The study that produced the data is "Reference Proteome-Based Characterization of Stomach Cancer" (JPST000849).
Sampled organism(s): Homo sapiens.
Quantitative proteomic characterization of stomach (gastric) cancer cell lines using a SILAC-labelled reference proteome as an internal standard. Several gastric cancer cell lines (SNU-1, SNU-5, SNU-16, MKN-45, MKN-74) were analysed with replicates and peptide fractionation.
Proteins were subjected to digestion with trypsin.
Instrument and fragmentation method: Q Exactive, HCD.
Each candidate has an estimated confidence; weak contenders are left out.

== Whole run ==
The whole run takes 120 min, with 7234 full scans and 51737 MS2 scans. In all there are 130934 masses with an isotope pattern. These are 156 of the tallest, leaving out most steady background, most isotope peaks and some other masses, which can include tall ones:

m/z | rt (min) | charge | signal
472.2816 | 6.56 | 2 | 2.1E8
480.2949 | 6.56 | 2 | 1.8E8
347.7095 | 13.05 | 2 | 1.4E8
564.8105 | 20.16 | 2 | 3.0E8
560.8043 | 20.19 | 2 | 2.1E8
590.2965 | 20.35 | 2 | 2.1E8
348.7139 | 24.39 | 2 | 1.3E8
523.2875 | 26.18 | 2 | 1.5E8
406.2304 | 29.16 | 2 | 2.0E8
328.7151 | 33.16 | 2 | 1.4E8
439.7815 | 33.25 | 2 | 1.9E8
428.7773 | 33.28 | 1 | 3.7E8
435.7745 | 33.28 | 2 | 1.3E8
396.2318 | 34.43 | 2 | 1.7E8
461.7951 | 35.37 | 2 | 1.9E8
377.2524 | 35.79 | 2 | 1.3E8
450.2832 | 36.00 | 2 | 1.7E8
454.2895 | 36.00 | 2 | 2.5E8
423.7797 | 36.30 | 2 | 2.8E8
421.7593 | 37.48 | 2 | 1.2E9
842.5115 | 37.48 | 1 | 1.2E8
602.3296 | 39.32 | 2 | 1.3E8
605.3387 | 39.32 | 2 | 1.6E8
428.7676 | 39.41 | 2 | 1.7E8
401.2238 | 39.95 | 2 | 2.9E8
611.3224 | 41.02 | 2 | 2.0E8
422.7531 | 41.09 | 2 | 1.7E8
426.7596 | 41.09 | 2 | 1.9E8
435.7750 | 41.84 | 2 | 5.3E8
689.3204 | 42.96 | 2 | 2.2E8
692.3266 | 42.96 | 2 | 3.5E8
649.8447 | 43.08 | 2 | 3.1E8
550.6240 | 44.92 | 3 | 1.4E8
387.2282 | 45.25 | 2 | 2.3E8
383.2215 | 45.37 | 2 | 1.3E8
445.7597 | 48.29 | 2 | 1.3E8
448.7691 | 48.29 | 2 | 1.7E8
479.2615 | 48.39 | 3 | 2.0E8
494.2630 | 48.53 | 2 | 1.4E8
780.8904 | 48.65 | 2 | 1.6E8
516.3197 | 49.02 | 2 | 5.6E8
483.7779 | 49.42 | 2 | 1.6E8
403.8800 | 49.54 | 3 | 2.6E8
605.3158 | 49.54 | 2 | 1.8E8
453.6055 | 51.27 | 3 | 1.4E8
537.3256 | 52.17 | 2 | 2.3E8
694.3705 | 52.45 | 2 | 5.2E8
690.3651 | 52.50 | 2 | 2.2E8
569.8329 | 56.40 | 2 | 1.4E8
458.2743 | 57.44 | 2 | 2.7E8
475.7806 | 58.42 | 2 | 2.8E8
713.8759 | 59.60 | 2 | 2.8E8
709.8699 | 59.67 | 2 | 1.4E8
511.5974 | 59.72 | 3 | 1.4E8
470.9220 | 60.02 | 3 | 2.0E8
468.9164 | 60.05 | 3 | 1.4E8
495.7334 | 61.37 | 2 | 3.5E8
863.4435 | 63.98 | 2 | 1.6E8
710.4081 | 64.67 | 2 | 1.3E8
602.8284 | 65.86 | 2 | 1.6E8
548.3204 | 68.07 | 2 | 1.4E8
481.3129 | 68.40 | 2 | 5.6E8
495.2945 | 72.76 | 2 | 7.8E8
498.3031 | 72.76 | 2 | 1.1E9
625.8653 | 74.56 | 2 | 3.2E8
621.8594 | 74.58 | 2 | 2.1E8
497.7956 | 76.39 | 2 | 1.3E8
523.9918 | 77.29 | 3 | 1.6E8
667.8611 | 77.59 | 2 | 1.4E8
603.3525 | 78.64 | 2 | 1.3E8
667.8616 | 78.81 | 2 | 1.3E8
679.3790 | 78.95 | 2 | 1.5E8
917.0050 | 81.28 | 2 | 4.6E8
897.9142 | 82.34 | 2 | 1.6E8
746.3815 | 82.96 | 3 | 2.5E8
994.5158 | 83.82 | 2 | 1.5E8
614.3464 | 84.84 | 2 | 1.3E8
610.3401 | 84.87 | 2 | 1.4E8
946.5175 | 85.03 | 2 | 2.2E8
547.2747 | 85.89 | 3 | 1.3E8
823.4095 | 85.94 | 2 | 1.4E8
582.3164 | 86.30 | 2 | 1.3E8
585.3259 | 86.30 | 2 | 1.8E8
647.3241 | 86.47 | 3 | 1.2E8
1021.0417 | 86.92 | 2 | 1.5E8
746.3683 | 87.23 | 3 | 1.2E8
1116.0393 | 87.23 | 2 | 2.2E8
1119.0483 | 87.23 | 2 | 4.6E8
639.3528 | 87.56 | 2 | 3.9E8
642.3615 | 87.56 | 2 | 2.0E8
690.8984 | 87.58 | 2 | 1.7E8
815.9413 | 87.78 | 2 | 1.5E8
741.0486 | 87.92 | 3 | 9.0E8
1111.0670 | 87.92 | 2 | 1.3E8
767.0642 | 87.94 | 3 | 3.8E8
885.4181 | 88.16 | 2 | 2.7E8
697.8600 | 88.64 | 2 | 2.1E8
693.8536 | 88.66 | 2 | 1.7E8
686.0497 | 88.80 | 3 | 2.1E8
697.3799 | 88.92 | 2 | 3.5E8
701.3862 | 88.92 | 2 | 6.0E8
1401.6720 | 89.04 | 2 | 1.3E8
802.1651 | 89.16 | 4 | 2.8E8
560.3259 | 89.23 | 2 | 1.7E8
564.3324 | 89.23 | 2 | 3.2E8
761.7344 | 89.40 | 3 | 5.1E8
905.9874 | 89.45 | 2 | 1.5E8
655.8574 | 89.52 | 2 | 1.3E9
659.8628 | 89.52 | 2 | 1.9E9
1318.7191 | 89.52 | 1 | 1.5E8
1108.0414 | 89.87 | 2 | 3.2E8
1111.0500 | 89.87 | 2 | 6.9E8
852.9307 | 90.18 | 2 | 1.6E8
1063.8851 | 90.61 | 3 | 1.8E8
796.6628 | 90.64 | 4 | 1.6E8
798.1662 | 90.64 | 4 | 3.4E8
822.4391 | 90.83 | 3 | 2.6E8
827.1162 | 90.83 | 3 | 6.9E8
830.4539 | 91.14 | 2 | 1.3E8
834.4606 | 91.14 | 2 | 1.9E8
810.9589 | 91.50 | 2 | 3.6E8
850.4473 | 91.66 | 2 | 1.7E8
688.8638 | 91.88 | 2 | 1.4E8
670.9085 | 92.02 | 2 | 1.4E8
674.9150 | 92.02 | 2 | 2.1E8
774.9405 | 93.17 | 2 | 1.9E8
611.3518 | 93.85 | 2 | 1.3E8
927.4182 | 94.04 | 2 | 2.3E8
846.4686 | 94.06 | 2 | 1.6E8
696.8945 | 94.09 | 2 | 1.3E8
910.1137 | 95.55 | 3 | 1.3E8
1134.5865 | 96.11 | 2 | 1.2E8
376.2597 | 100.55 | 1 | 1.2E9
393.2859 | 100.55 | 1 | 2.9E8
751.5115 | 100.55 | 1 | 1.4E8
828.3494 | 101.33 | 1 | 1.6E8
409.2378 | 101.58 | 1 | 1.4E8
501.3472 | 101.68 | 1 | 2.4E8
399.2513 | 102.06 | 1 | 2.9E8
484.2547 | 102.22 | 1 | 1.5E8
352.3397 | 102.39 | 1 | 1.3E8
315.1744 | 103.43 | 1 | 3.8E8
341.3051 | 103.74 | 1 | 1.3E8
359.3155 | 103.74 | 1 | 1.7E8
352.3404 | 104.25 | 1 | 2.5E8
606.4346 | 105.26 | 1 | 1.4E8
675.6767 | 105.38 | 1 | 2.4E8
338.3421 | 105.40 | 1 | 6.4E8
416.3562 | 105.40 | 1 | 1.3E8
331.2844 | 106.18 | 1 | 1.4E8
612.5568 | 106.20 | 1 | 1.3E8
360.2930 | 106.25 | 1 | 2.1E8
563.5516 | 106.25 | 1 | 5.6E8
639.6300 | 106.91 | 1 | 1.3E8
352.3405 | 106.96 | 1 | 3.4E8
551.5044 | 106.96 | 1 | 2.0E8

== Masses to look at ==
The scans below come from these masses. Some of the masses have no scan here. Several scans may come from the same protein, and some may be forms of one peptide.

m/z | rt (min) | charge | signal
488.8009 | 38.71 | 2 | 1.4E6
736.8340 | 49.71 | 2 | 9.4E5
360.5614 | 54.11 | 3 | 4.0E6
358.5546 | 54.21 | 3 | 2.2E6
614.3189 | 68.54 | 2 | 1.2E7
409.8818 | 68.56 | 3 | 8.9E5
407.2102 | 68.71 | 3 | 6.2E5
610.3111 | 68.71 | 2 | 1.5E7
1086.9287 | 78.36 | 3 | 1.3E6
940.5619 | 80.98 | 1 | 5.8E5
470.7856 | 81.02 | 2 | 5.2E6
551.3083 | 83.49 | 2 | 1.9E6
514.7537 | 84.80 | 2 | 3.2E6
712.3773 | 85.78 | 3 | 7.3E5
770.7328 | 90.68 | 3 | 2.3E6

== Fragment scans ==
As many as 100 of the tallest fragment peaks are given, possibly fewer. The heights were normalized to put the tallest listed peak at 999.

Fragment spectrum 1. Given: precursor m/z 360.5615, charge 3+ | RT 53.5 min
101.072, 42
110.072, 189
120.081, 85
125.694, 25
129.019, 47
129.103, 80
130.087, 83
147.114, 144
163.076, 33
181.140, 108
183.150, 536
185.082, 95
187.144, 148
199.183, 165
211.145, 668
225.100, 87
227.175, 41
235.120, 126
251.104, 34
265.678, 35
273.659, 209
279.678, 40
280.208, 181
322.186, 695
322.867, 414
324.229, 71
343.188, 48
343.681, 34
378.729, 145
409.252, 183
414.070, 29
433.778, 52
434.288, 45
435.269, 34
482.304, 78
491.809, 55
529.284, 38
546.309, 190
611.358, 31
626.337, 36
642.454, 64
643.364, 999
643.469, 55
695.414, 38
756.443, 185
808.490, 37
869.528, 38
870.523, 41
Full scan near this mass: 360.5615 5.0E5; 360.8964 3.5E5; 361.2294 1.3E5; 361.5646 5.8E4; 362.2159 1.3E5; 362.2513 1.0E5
Ranking:
1. LPLLPHEVR(+6) 0.99
Source protein: ATPase GET3 (GET3, O43681)
Fragment annotation: immonium H = 110.072 | y1 = 181.140 | a2 = 183.150 | LL-28 internal = 199.183 | b2 = 211.145 | LL internal = 227.175 | PH internal = 235.120 | y4(2+) = 273.659 | y2 = 280.208 | y5(2+) = 322.186 | y8(3+) = 322.867 | b3 = 324.229 | y6(2+) = 378.729 | y3 = 409.252 | y7(2+) = 435.269 | y4-17 = 529.284 | y4 = 546.309 | y5-17 = 626.337 | y5 = 643.364 | y6 = 756.443 | y7 = 869.528 | y7 M+1 = 870.523

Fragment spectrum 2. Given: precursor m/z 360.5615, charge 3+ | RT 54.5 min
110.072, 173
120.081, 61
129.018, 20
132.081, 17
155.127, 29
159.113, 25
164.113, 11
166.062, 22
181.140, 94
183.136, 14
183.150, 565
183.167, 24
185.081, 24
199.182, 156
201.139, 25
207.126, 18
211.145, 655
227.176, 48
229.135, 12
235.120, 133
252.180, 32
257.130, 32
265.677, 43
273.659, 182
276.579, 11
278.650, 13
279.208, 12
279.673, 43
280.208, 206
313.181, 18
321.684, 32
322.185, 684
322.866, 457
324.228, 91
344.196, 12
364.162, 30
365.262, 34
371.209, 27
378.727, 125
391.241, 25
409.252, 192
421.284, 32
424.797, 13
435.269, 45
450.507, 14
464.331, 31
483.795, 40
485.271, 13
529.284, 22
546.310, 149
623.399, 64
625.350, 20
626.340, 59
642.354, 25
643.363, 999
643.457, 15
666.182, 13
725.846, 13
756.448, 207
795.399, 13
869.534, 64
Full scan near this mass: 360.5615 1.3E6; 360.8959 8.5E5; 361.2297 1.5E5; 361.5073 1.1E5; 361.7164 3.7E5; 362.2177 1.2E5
The same precursor as scan 1. Recurring here: scan 1's y4(2+), y5, y5(2+), y6, y6(2+), y7, y7(2+) and y8(3+).
Ranking:
1. LPLLPHEVR(+6) 0.99
Source protein: ATPase GET3 (GET3, O43681)
Fragment annotation: immonium H = 110.072 | y1-17 = 164.113 | y1 = 181.140 | a2 = 183.150 | LL-28 internal = 199.182 | PH-28 internal = 207.126 | b2 = 211.145 | LL internal = 227.176 | PH internal = 235.120 | y4(2+) = 273.659 | y2 = 280.208 | y5-18(2+) = 313.181 | y5(2+) = 322.185 | y8(3+) = 322.866 | b3 = 324.228 | PHE internal = 364.162 | y6(2+) = 378.727 | y3-18 = 391.241 | y3 = 409.252 | PLLP internal = 421.284 | y7(2+) = 435.269 | y8(2+) = 483.795 | y4-17 = 529.284 | y4 = 546.310 | y5-18 = 625.350 | y5-17 = 626.340 | y5 = 643.363 | y6 = 756.448 | y7 = 869.534

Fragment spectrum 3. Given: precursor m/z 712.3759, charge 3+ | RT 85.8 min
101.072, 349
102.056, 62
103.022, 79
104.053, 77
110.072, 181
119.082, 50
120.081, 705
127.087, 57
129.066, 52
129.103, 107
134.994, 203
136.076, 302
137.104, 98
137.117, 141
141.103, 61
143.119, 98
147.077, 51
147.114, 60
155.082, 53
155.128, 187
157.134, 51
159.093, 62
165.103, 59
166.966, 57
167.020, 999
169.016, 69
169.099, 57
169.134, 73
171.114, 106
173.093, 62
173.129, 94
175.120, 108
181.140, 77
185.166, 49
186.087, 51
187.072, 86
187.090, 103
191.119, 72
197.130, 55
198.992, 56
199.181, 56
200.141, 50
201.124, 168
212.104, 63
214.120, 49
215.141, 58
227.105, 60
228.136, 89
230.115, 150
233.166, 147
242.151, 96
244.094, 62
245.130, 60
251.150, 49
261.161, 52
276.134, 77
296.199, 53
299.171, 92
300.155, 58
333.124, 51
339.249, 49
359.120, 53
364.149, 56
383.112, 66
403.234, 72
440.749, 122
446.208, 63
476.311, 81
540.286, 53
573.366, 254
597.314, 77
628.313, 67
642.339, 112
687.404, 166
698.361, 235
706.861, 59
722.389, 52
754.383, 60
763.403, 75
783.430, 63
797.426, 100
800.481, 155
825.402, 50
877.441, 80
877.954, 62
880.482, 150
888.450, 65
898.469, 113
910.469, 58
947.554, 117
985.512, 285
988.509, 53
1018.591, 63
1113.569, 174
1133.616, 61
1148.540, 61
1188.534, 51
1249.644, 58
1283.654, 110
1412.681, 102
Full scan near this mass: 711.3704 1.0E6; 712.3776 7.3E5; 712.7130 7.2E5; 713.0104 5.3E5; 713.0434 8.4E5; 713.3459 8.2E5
Ranking:
1. LGQM(ox)LSIQDDAFINPHLAK(+8) 0.99
Source protein: Atypical kinase COQ8A, mitochondrial (COQ8A, Q8NI60)
Fragment annotation: immonium Q = 101.072 | immonium M = 104.053 | immonium H = 110.072 | immonium F = 120.081 | y1-18 = 137.117 | a2 = 143.119 | y1 = 155.128 | b2 = 171.114 | b3 = 299.171 | GQM(ox) internal = 333.124 | y3 = 339.249 | QDD internal = 359.120 | b4 = 446.208 | y4 = 476.311 | y5 = 573.366 | b6-18 = 628.313 | y6 = 687.404 | y7 = 800.481 | y16-17(2+) = 910.469 | y8 = 947.554 | y9 = 1018.591 | y10 = 1133.616

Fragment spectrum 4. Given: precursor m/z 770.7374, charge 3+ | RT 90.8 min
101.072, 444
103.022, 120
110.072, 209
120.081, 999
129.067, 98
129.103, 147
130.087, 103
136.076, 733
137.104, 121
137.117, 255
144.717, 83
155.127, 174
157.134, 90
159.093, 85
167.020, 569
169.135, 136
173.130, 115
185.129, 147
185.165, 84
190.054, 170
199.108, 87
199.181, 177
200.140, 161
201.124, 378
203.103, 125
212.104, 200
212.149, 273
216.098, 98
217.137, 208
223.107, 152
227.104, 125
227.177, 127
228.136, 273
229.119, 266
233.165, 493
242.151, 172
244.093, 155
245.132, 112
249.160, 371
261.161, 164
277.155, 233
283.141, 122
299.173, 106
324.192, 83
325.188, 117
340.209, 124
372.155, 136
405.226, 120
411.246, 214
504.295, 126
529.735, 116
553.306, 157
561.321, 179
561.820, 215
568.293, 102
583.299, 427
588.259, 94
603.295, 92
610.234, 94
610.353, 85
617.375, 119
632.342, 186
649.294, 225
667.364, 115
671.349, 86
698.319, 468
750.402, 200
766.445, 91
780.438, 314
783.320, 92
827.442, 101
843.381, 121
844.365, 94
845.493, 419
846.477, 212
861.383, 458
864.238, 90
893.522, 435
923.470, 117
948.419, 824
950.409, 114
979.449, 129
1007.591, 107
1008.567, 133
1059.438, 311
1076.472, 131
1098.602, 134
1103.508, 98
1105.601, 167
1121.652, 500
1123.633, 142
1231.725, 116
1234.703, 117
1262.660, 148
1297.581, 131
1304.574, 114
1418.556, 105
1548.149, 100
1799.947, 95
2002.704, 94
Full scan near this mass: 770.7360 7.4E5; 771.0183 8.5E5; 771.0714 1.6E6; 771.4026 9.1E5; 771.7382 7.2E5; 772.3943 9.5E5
Ranking:
1. IYPHGLVLLDLQSYDGDAQGK(+8) 0.99
Source protein: Spermine synthase (SMS, P52788)
Fragment annotation: immonium Q = 101.072 | immonium H = 110.072 | immonium Y = 136.076 | y1-18 = 137.117 | y1 = 155.127 | y2 = 212.149 | GDA internal = 244.093 | a2 = 249.160 | b2 = 277.155 | y6-18(2+) = 283.141 | y3 = 340.209 | GDAQ internal = 372.155 | PHGL internal = 405.226 | y4 = 411.246 | PHGLV internal = 504.295 | y10-18(2+) = 529.735 | b10(2+) = 561.321 | b10(2+) M+1 = 561.820 | b5 = 568.293 | y6 = 583.299 | PHGLVL internal = 617.375 | y7 = 698.319 | b7 = 780.438 | y8-18 = 843.381 | y8-17 = 844.365 | y8 = 861.383 | b8 = 893.522 | y9 = 948.419 | y10-17 = 1059.438 | y10 = 1076.472 | b10 = 1121.652 | b11 = 1234.703 | y12 = 1304.574 | y17 = 1799.947

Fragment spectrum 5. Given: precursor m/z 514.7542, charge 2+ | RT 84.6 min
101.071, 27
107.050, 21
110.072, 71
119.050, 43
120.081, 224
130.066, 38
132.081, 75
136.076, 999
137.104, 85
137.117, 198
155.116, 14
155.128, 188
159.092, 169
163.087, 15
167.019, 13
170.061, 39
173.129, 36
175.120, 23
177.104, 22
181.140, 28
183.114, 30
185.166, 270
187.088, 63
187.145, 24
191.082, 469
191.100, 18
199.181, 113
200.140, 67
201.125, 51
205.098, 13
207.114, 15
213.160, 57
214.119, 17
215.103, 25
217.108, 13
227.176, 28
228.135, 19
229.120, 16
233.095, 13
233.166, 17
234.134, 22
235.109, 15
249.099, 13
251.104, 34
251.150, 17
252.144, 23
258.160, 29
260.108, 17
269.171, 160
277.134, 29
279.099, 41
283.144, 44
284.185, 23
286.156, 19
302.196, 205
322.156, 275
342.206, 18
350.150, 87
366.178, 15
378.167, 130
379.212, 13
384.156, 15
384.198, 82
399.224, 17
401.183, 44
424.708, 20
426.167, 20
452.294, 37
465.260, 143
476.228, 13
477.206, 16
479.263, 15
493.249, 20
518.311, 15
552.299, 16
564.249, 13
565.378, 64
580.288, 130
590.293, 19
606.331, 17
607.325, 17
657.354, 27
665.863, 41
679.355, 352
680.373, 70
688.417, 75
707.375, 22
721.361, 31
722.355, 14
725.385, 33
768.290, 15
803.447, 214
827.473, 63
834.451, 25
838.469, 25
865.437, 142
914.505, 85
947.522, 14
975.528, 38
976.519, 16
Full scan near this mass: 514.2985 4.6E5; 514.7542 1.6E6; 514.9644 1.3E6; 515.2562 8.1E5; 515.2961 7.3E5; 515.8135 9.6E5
Ranking:
1. YWVDYFK(+8) 0.99
Source protein: Neutral cholesterol ester hydrolase 1 (NCEH1, Q6PIU2)
Fragment annotation: immonium F = 120.081 | immonium Y = 136.076 | y1-18 = 137.117 | y1 = 155.128 | immonium W = 159.092 | VD internal = 215.103 | DY-28 internal = 251.104 | WV-28 internal = 258.160 | DY internal = 279.099 | y2-18 = 284.185 | WV internal = 286.156 | y2 = 302.196 | a2 = 322.156 | b2 = 350.150 | VDY internal = 378.167 | WVD internal = 401.183 | y6-17(2+) = 424.708 | DYF internal = 426.167 | y3 = 465.260 | b4 = 564.249 | y4 = 580.288 | y5 = 679.355 | y6 = 865.437

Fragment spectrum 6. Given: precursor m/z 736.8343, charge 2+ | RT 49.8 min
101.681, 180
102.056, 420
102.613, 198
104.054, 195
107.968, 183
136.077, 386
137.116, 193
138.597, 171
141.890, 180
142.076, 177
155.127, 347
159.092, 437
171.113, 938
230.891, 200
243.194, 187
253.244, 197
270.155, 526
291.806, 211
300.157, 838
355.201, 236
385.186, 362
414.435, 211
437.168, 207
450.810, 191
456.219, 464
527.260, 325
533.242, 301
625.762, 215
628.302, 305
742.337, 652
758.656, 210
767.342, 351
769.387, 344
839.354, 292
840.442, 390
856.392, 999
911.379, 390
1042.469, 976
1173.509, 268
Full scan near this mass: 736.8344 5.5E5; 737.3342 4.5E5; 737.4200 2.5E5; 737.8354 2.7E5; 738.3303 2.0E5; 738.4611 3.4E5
Ranking:
1. LGEMWNNTAADDK(+8) 0.99
Source protein: High mobility group protein B1 (HMGB1, P09429) (or a close relative)
Fragment annotation: immonium E = 102.056 | immonium M = 104.054 | y1-18 = 137.116 | y1 = 155.127 | immonium W = 159.092 | b2 = 171.113 | y2 = 270.155 | b3 = 300.157 | y3 = 385.186 | y4 = 456.219 | y5 = 527.260 | y6 = 628.302 | y8-17 = 839.354 | y8 = 856.392 | y9 = 1042.469 | y10 = 1173.509

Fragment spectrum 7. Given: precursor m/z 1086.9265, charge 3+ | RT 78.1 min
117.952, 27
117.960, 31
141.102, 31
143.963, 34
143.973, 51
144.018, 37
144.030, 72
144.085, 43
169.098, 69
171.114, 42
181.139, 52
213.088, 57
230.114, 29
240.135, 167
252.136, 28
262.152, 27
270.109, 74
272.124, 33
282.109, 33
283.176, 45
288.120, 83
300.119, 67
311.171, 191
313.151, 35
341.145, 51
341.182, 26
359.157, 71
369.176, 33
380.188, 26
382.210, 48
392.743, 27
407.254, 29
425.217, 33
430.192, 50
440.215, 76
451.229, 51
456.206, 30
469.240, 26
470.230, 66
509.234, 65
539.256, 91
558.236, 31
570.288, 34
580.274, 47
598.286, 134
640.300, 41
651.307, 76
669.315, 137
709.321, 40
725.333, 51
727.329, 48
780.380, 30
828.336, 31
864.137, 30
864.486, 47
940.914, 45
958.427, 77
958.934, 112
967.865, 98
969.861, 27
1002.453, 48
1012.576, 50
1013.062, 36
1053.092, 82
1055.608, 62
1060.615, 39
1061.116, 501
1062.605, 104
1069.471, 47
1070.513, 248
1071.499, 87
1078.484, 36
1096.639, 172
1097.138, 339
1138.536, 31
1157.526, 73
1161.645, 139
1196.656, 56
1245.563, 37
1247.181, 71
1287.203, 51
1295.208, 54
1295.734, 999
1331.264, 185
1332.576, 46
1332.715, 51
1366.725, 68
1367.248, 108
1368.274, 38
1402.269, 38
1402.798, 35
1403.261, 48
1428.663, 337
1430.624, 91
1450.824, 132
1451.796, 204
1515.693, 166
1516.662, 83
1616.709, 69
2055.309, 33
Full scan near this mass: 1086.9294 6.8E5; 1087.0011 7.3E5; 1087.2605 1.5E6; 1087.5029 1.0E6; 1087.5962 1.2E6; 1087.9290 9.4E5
Ranking:
1. ESAAPAAAPTAEAPPPSVVTR(+6)PEPQALPSPAIR(+6) 0.90
Source protein: Probable ATP-dependent RNA helicase DDX17 (DDX17, Q92841)
Fragment annotation: y1 = 181.139 | SAA internal = 230.114 | AAP internal = 240.135 | b3-18 = 270.109 | AEA internal = 272.124 | b3 = 288.120 | AAPA internal = 311.171 | b4-18 = 341.145 | AAPT internal = 341.182 | b4 = 359.157 | AEAP internal = 369.176 | y8-17(2+) = 407.254 | b5 = 456.206 | b6-18 = 509.234 | a7 = 570.288 | b7-18 = 580.274 | b7 = 598.286 | b8-18 = 651.307 | b8 = 669.315 | y19(2+) = 1012.576 | y20(2+) = 1061.116 | y21(2+) = 1096.639 | y21(2+) M+1 = 1097.138 | b13 = 1138.536 | y23(2+) = 1196.656 | y24(2+) = 1247.181 | y25-17(2+) = 1287.203 | y25(2+) = 1295.734 | y26(2+) = 1331.264 | y28(2+) = 1402.269 | y29(2+) = 1450.824

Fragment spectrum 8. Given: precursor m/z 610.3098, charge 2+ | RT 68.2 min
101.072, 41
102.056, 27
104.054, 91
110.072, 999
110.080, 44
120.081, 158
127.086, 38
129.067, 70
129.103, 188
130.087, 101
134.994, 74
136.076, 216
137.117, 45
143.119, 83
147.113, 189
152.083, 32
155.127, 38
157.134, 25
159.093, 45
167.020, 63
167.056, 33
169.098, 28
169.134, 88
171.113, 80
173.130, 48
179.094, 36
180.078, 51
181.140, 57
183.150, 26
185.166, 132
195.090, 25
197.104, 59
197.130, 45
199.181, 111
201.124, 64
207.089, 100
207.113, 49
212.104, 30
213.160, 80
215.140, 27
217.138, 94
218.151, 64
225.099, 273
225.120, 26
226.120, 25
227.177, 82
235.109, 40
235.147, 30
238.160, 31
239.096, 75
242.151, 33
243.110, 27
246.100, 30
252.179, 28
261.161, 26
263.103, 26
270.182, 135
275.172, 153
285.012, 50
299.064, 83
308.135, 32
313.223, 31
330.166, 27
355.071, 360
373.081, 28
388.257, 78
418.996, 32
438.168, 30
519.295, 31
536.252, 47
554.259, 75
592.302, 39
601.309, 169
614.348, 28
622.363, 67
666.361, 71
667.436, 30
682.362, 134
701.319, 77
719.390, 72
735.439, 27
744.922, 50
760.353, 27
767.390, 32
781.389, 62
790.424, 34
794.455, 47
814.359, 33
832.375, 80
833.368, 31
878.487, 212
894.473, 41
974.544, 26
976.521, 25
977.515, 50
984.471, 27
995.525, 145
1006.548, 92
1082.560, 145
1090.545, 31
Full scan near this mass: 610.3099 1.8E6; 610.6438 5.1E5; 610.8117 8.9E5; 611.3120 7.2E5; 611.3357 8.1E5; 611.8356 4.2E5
Ranking:
1. HSTLDFMLGAK 0.99
Source protein: Spermine synthase (SMS, P52788)
Fragment annotation: GA-28 internal = 101.072 | immonium M = 104.054 | immonium H = 110.072 | immonium F = 120.081 | GA internal = 129.067 | y1-18 = 129.103 | y1-17 = 130.087 | LG-28 internal = 143.119 | y1 = 147.113 | LG internal = 171.113 | a2 = 197.104 | TL-18 internal = 197.130 | y2-17 = 201.124 | b2-18 = 207.089 | TL internal = 215.140 | y2 = 218.151 | b2 = 225.099 | DF-28 internal = 235.109 | LGA internal = 242.151 | DF internal = 263.103 | y3 = 275.172 | b3-18 = 308.135 | TLD internal = 330.166 | y4 = 388.257 | y5 = 519.295 | b5-18 = 536.252 | b5 = 554.259 | precursor-18(2+) = 601.309 | y6 = 666.361 | b6 = 701.319 | y7 = 781.389 | b7-18 = 814.359 | b7 = 832.375 | y8 = 894.473 | y9-18 = 977.515 | b9-18 = 984.471 | y9 = 995.525 | y10 = 1082.560

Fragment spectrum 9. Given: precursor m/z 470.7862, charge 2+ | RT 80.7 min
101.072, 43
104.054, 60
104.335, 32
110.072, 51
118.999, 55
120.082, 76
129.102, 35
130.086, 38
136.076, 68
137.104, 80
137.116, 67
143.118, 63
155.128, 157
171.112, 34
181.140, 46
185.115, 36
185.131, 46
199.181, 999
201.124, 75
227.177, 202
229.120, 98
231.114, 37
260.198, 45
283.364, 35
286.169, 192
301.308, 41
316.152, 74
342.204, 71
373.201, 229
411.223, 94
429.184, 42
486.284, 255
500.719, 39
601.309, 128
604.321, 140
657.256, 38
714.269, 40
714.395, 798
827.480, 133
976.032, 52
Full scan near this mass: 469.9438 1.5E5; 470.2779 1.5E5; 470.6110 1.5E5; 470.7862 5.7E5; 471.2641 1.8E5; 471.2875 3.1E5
Ranking:
1. LILDLSMK(+8) 0.99
Source protein: Spermine synthase (SMS, P52788)
Fragment annotation: immonium M = 104.054 | y1-18 = 137.116 | y1 = 155.128 | a2 = 199.181 | LS internal = 201.124 | b2 = 227.177 | LD internal = 229.120 | y2 = 286.169 | DLS internal = 316.152 | ILD internal = 342.204 | y3 = 373.201 | y4 = 486.284 | y5 = 601.309 | y6 = 714.395 | y7 = 827.480

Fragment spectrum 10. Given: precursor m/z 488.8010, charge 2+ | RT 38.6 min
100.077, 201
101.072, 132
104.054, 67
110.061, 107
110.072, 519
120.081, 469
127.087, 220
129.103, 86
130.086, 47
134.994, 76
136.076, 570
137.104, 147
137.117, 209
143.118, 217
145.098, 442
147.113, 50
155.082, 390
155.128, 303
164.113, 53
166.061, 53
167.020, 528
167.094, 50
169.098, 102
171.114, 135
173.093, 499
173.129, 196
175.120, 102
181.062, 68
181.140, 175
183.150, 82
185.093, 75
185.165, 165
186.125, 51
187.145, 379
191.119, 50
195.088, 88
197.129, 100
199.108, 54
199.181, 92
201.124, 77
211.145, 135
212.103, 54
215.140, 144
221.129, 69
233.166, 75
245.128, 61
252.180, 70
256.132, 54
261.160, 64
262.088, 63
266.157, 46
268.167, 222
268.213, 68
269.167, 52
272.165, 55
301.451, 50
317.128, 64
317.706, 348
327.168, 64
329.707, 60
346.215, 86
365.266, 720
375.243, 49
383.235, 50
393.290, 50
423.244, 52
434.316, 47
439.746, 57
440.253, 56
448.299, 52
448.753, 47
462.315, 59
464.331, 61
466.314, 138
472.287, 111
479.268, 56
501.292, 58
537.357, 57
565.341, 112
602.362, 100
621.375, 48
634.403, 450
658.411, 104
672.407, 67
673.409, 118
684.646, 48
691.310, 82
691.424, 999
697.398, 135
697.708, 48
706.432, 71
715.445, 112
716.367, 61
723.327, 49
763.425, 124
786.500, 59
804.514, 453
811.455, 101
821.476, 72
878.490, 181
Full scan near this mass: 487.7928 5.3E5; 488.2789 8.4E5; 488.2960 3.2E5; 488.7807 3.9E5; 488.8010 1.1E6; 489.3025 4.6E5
Ranking:
1. ATLGPATPLK(+8) 0.99
Source protein: Uncharacterized protein C6orf132 (C6orf132, Q5T0Z8)
Fragment annotation: y1-18 = 137.117 | a2 = 145.098 | b2-18 = 155.082 | y1 = 155.128 | b2 = 173.093 | b3-18 = 268.167 | y2 = 268.213 | y6(2+) = 317.706 | GPAT internal = 327.168 | y7(2+) = 346.215 | y3 = 365.266 | b5 = 440.253 | y4-18 = 448.299 | y4 = 466.314 | y5 = 537.357 | y6 = 634.403 | y7 = 691.424 | y8-18 = 786.500 | y8 = 804.514

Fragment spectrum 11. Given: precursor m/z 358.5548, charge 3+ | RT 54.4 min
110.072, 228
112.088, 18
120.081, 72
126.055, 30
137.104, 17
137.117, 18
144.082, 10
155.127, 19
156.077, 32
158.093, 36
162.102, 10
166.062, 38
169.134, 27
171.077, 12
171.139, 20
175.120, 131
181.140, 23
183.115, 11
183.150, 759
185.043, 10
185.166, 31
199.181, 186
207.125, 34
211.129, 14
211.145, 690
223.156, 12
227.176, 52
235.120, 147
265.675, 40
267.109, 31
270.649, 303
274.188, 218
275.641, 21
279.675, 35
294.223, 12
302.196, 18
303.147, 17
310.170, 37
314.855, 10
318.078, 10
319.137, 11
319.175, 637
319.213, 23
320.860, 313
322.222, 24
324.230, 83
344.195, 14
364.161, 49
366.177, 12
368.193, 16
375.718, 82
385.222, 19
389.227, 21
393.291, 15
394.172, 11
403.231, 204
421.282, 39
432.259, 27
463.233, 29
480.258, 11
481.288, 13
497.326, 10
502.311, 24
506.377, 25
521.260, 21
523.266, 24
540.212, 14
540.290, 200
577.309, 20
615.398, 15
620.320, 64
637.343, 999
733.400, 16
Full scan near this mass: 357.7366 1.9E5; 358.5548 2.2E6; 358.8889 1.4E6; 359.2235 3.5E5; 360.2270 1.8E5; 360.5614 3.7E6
Against scan 1, the neutral mass is about 6.02 Da lighter. The peaks in common include that scan's b2 and b3. Shifted by that mass, divided by the ion's charge: that scan's y1 to 175.120, y2 to 274.188, y3 to 403.231, y4 to 540.290, y4(2+) to 270.649.
Ranking:
1. LPLLPHEVR 0.99
Source protein: ATPase GET3 (GET3, O43681)
Fragment annotation: immonium H = 110.072 | immonium R-17 = 112.088 | y1-17 = 158.093 | y1 = 175.120 | a2 = 183.150 | LL-28 internal = 199.181 | PH-28 internal = 207.125 | b2 = 211.145 | LL internal = 227.176 | PH internal = 235.120 | HE internal = 267.109 | y4(2+) = 270.649 | y2 = 274.188 | y5-18(2+) = 310.170 | y5(2+) = 319.175 | y8(3+) = 320.860 | b3 = 324.230 | PHE internal = 364.161 | HEV internal = 366.177 | y6(2+) = 375.718 | y3-18 = 385.222 | y3 = 403.231 | PLLP internal = 421.282 | y7(2+) = 432.259 | PHEV internal = 463.233 | y4-17 = 523.266 | y4 = 540.290 | y5-17 = 620.320 | y5 = 637.343 | y6-17 = 733.400

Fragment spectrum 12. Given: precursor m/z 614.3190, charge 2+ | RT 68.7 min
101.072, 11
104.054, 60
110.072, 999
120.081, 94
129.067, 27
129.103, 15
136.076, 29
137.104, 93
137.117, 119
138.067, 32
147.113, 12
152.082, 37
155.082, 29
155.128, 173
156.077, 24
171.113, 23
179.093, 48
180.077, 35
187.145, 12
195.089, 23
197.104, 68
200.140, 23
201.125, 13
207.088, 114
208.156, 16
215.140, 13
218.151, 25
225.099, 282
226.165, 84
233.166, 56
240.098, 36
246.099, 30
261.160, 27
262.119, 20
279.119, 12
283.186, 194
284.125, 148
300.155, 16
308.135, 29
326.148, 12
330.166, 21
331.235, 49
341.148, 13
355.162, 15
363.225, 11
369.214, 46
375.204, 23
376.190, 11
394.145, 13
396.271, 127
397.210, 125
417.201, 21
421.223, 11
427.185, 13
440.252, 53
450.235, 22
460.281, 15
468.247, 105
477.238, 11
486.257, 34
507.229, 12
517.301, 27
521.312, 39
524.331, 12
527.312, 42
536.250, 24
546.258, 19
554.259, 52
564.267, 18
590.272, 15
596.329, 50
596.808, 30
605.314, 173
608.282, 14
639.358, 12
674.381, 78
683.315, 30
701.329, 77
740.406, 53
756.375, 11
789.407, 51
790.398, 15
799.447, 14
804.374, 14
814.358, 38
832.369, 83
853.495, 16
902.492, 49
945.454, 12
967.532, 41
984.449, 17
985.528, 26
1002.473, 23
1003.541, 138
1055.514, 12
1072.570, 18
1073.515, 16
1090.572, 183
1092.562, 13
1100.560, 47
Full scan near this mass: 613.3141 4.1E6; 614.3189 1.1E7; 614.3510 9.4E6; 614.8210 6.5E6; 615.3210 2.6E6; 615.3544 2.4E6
Compared with scan 8, this peptide measures about 8.02 Da heavier. The peaks in common include scan 8's b2, b5, b6 and b7. Shifted by that mass: that scan's y1 to 155.128, y2 to 226.165, y3 to 283.186, y4 to 396.271, y5 to 527.312.
Ranking:
1. HSTLDFMLGAK(+8) 0.99
Source protein: Spermine synthase (SMS, P52788)
Fragment annotation: GA-28 internal = 101.072 | immonium M = 104.054 | immonium H = 110.072 | immonium F = 120.081 | GA internal = 129.067 | y1-18 = 137.117 | y1 = 155.128 | LG internal = 171.113 | TL-28 internal = 187.145 | a2 = 197.104 | b2-18 = 207.088 | y2-18 = 208.156 | TL internal = 215.140 | b2 = 225.099 | y2 = 226.165 | FM internal = 279.119 | y3 = 283.186 | b3-18 = 308.135 | b3 = 326.148 | TLD internal = 330.166 | LDF internal = 376.190 | DFM internal = 394.145 | y4 = 396.271 | STLD internal = 417.201 | b4-18 = 421.223 | TLDF internal = 477.238 | LDFM internal = 507.229 | y5 = 527.312 | b5-18 = 536.250 | b5 = 554.259 | precursor-18(2+) = 605.314 | y6 = 674.381 | b6-18 = 683.315 | b6 = 701.329 | y7 = 789.407 | a7 = 804.374 | b7-18 = 814.358 | b7 = 832.369 | y8 = 902.492 | b8 = 945.454 | y9-18 = 985.528 | b9 = 1002.473 | y9 = 1003.541 | y10-18 = 1072.570 | b10 = 1073.515 | y10 = 1090.572

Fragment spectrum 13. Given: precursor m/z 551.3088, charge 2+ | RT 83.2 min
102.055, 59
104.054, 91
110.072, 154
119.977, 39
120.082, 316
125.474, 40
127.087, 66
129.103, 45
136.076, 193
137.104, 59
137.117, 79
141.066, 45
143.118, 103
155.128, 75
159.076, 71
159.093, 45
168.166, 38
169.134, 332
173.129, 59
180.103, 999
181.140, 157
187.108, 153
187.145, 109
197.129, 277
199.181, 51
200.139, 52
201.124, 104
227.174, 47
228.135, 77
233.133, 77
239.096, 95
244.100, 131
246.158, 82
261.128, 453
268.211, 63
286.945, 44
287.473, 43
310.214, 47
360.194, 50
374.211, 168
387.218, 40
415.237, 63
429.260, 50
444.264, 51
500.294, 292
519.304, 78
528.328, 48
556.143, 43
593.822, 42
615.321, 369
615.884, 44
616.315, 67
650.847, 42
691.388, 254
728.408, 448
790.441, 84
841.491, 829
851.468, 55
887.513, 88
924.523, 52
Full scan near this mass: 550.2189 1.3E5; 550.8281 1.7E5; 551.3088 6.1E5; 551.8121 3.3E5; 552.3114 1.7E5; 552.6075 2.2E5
Ranking:
1. LM(ox)LLDATFR(+6) 0.99
Source protein: Neutral cholesterol ester hydrolase 1 (NCEH1, Q6PIU2)
Fragment annotation: immonium M = 104.054 | immonium F = 120.082 | y1 = 181.140 | b2-64 = 197.129 | a2 = 233.133 | b2 = 261.128 | b3-64 = 310.214 | b3 = 374.211 | y3 = 429.260 | y4 = 500.294 | y5 = 615.321 | y6 = 728.408 | y7 = 841.491 | y8-64 = 924.523

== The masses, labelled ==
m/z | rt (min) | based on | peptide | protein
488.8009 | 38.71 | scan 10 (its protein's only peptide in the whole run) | ATLGPATPLK(+8) | C6orf132 (rests on one peptide)
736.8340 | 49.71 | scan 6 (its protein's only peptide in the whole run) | LGEMWNNTAADDK(+8) | HMGB1 (or a close relative) (rests on one peptide)
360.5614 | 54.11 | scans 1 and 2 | LPLLPHEVR(+6) | GET3
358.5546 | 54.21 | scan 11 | LPLLPHEVR | GET3
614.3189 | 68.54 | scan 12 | HSTLDFMLGAK(+8) | SMS
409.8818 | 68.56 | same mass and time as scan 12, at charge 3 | HSTLDFMLGAK(+8) | SMS
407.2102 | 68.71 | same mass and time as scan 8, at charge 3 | HSTLDFMLGAK | SMS
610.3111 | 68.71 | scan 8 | HSTLDFMLGAK | SMS
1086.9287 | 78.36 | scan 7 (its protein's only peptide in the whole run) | ESAAPAAAPTAEAPPPSVVTR(+6)PEPQALPSPAIR(+6) | DDX17 (rests on one peptide)
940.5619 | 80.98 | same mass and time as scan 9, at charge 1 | LILDLSMK(+8) | SMS
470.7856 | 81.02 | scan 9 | LILDLSMK(+8) | SMS
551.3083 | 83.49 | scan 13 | LM(ox)LLDATFR(+6) | NCEH1
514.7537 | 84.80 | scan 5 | YWVDYFK(+8) | NCEH1
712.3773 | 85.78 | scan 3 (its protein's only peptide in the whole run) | LGQM(ox)LSIQDDAFINPHLAK(+8) | COQ8A (rests on one peptide)
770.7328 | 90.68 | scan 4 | IYPHGLVLLDLQSYDGDAQGK(+8) | SMS

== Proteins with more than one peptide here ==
- Scans 4, 8, 9 and 12: 3 peptides of Spermine synthase (SMS, P52788). These scans cover residues 6-16, 63-83 and 297-304 of its 366 residues.
- Scans 5 and 13: 2 peptides of Neutral cholesterol ester hydrolase 1 (NCEH1, Q6PIU2). These scans cover residues 33-41 and 251-257 of its 408 residues.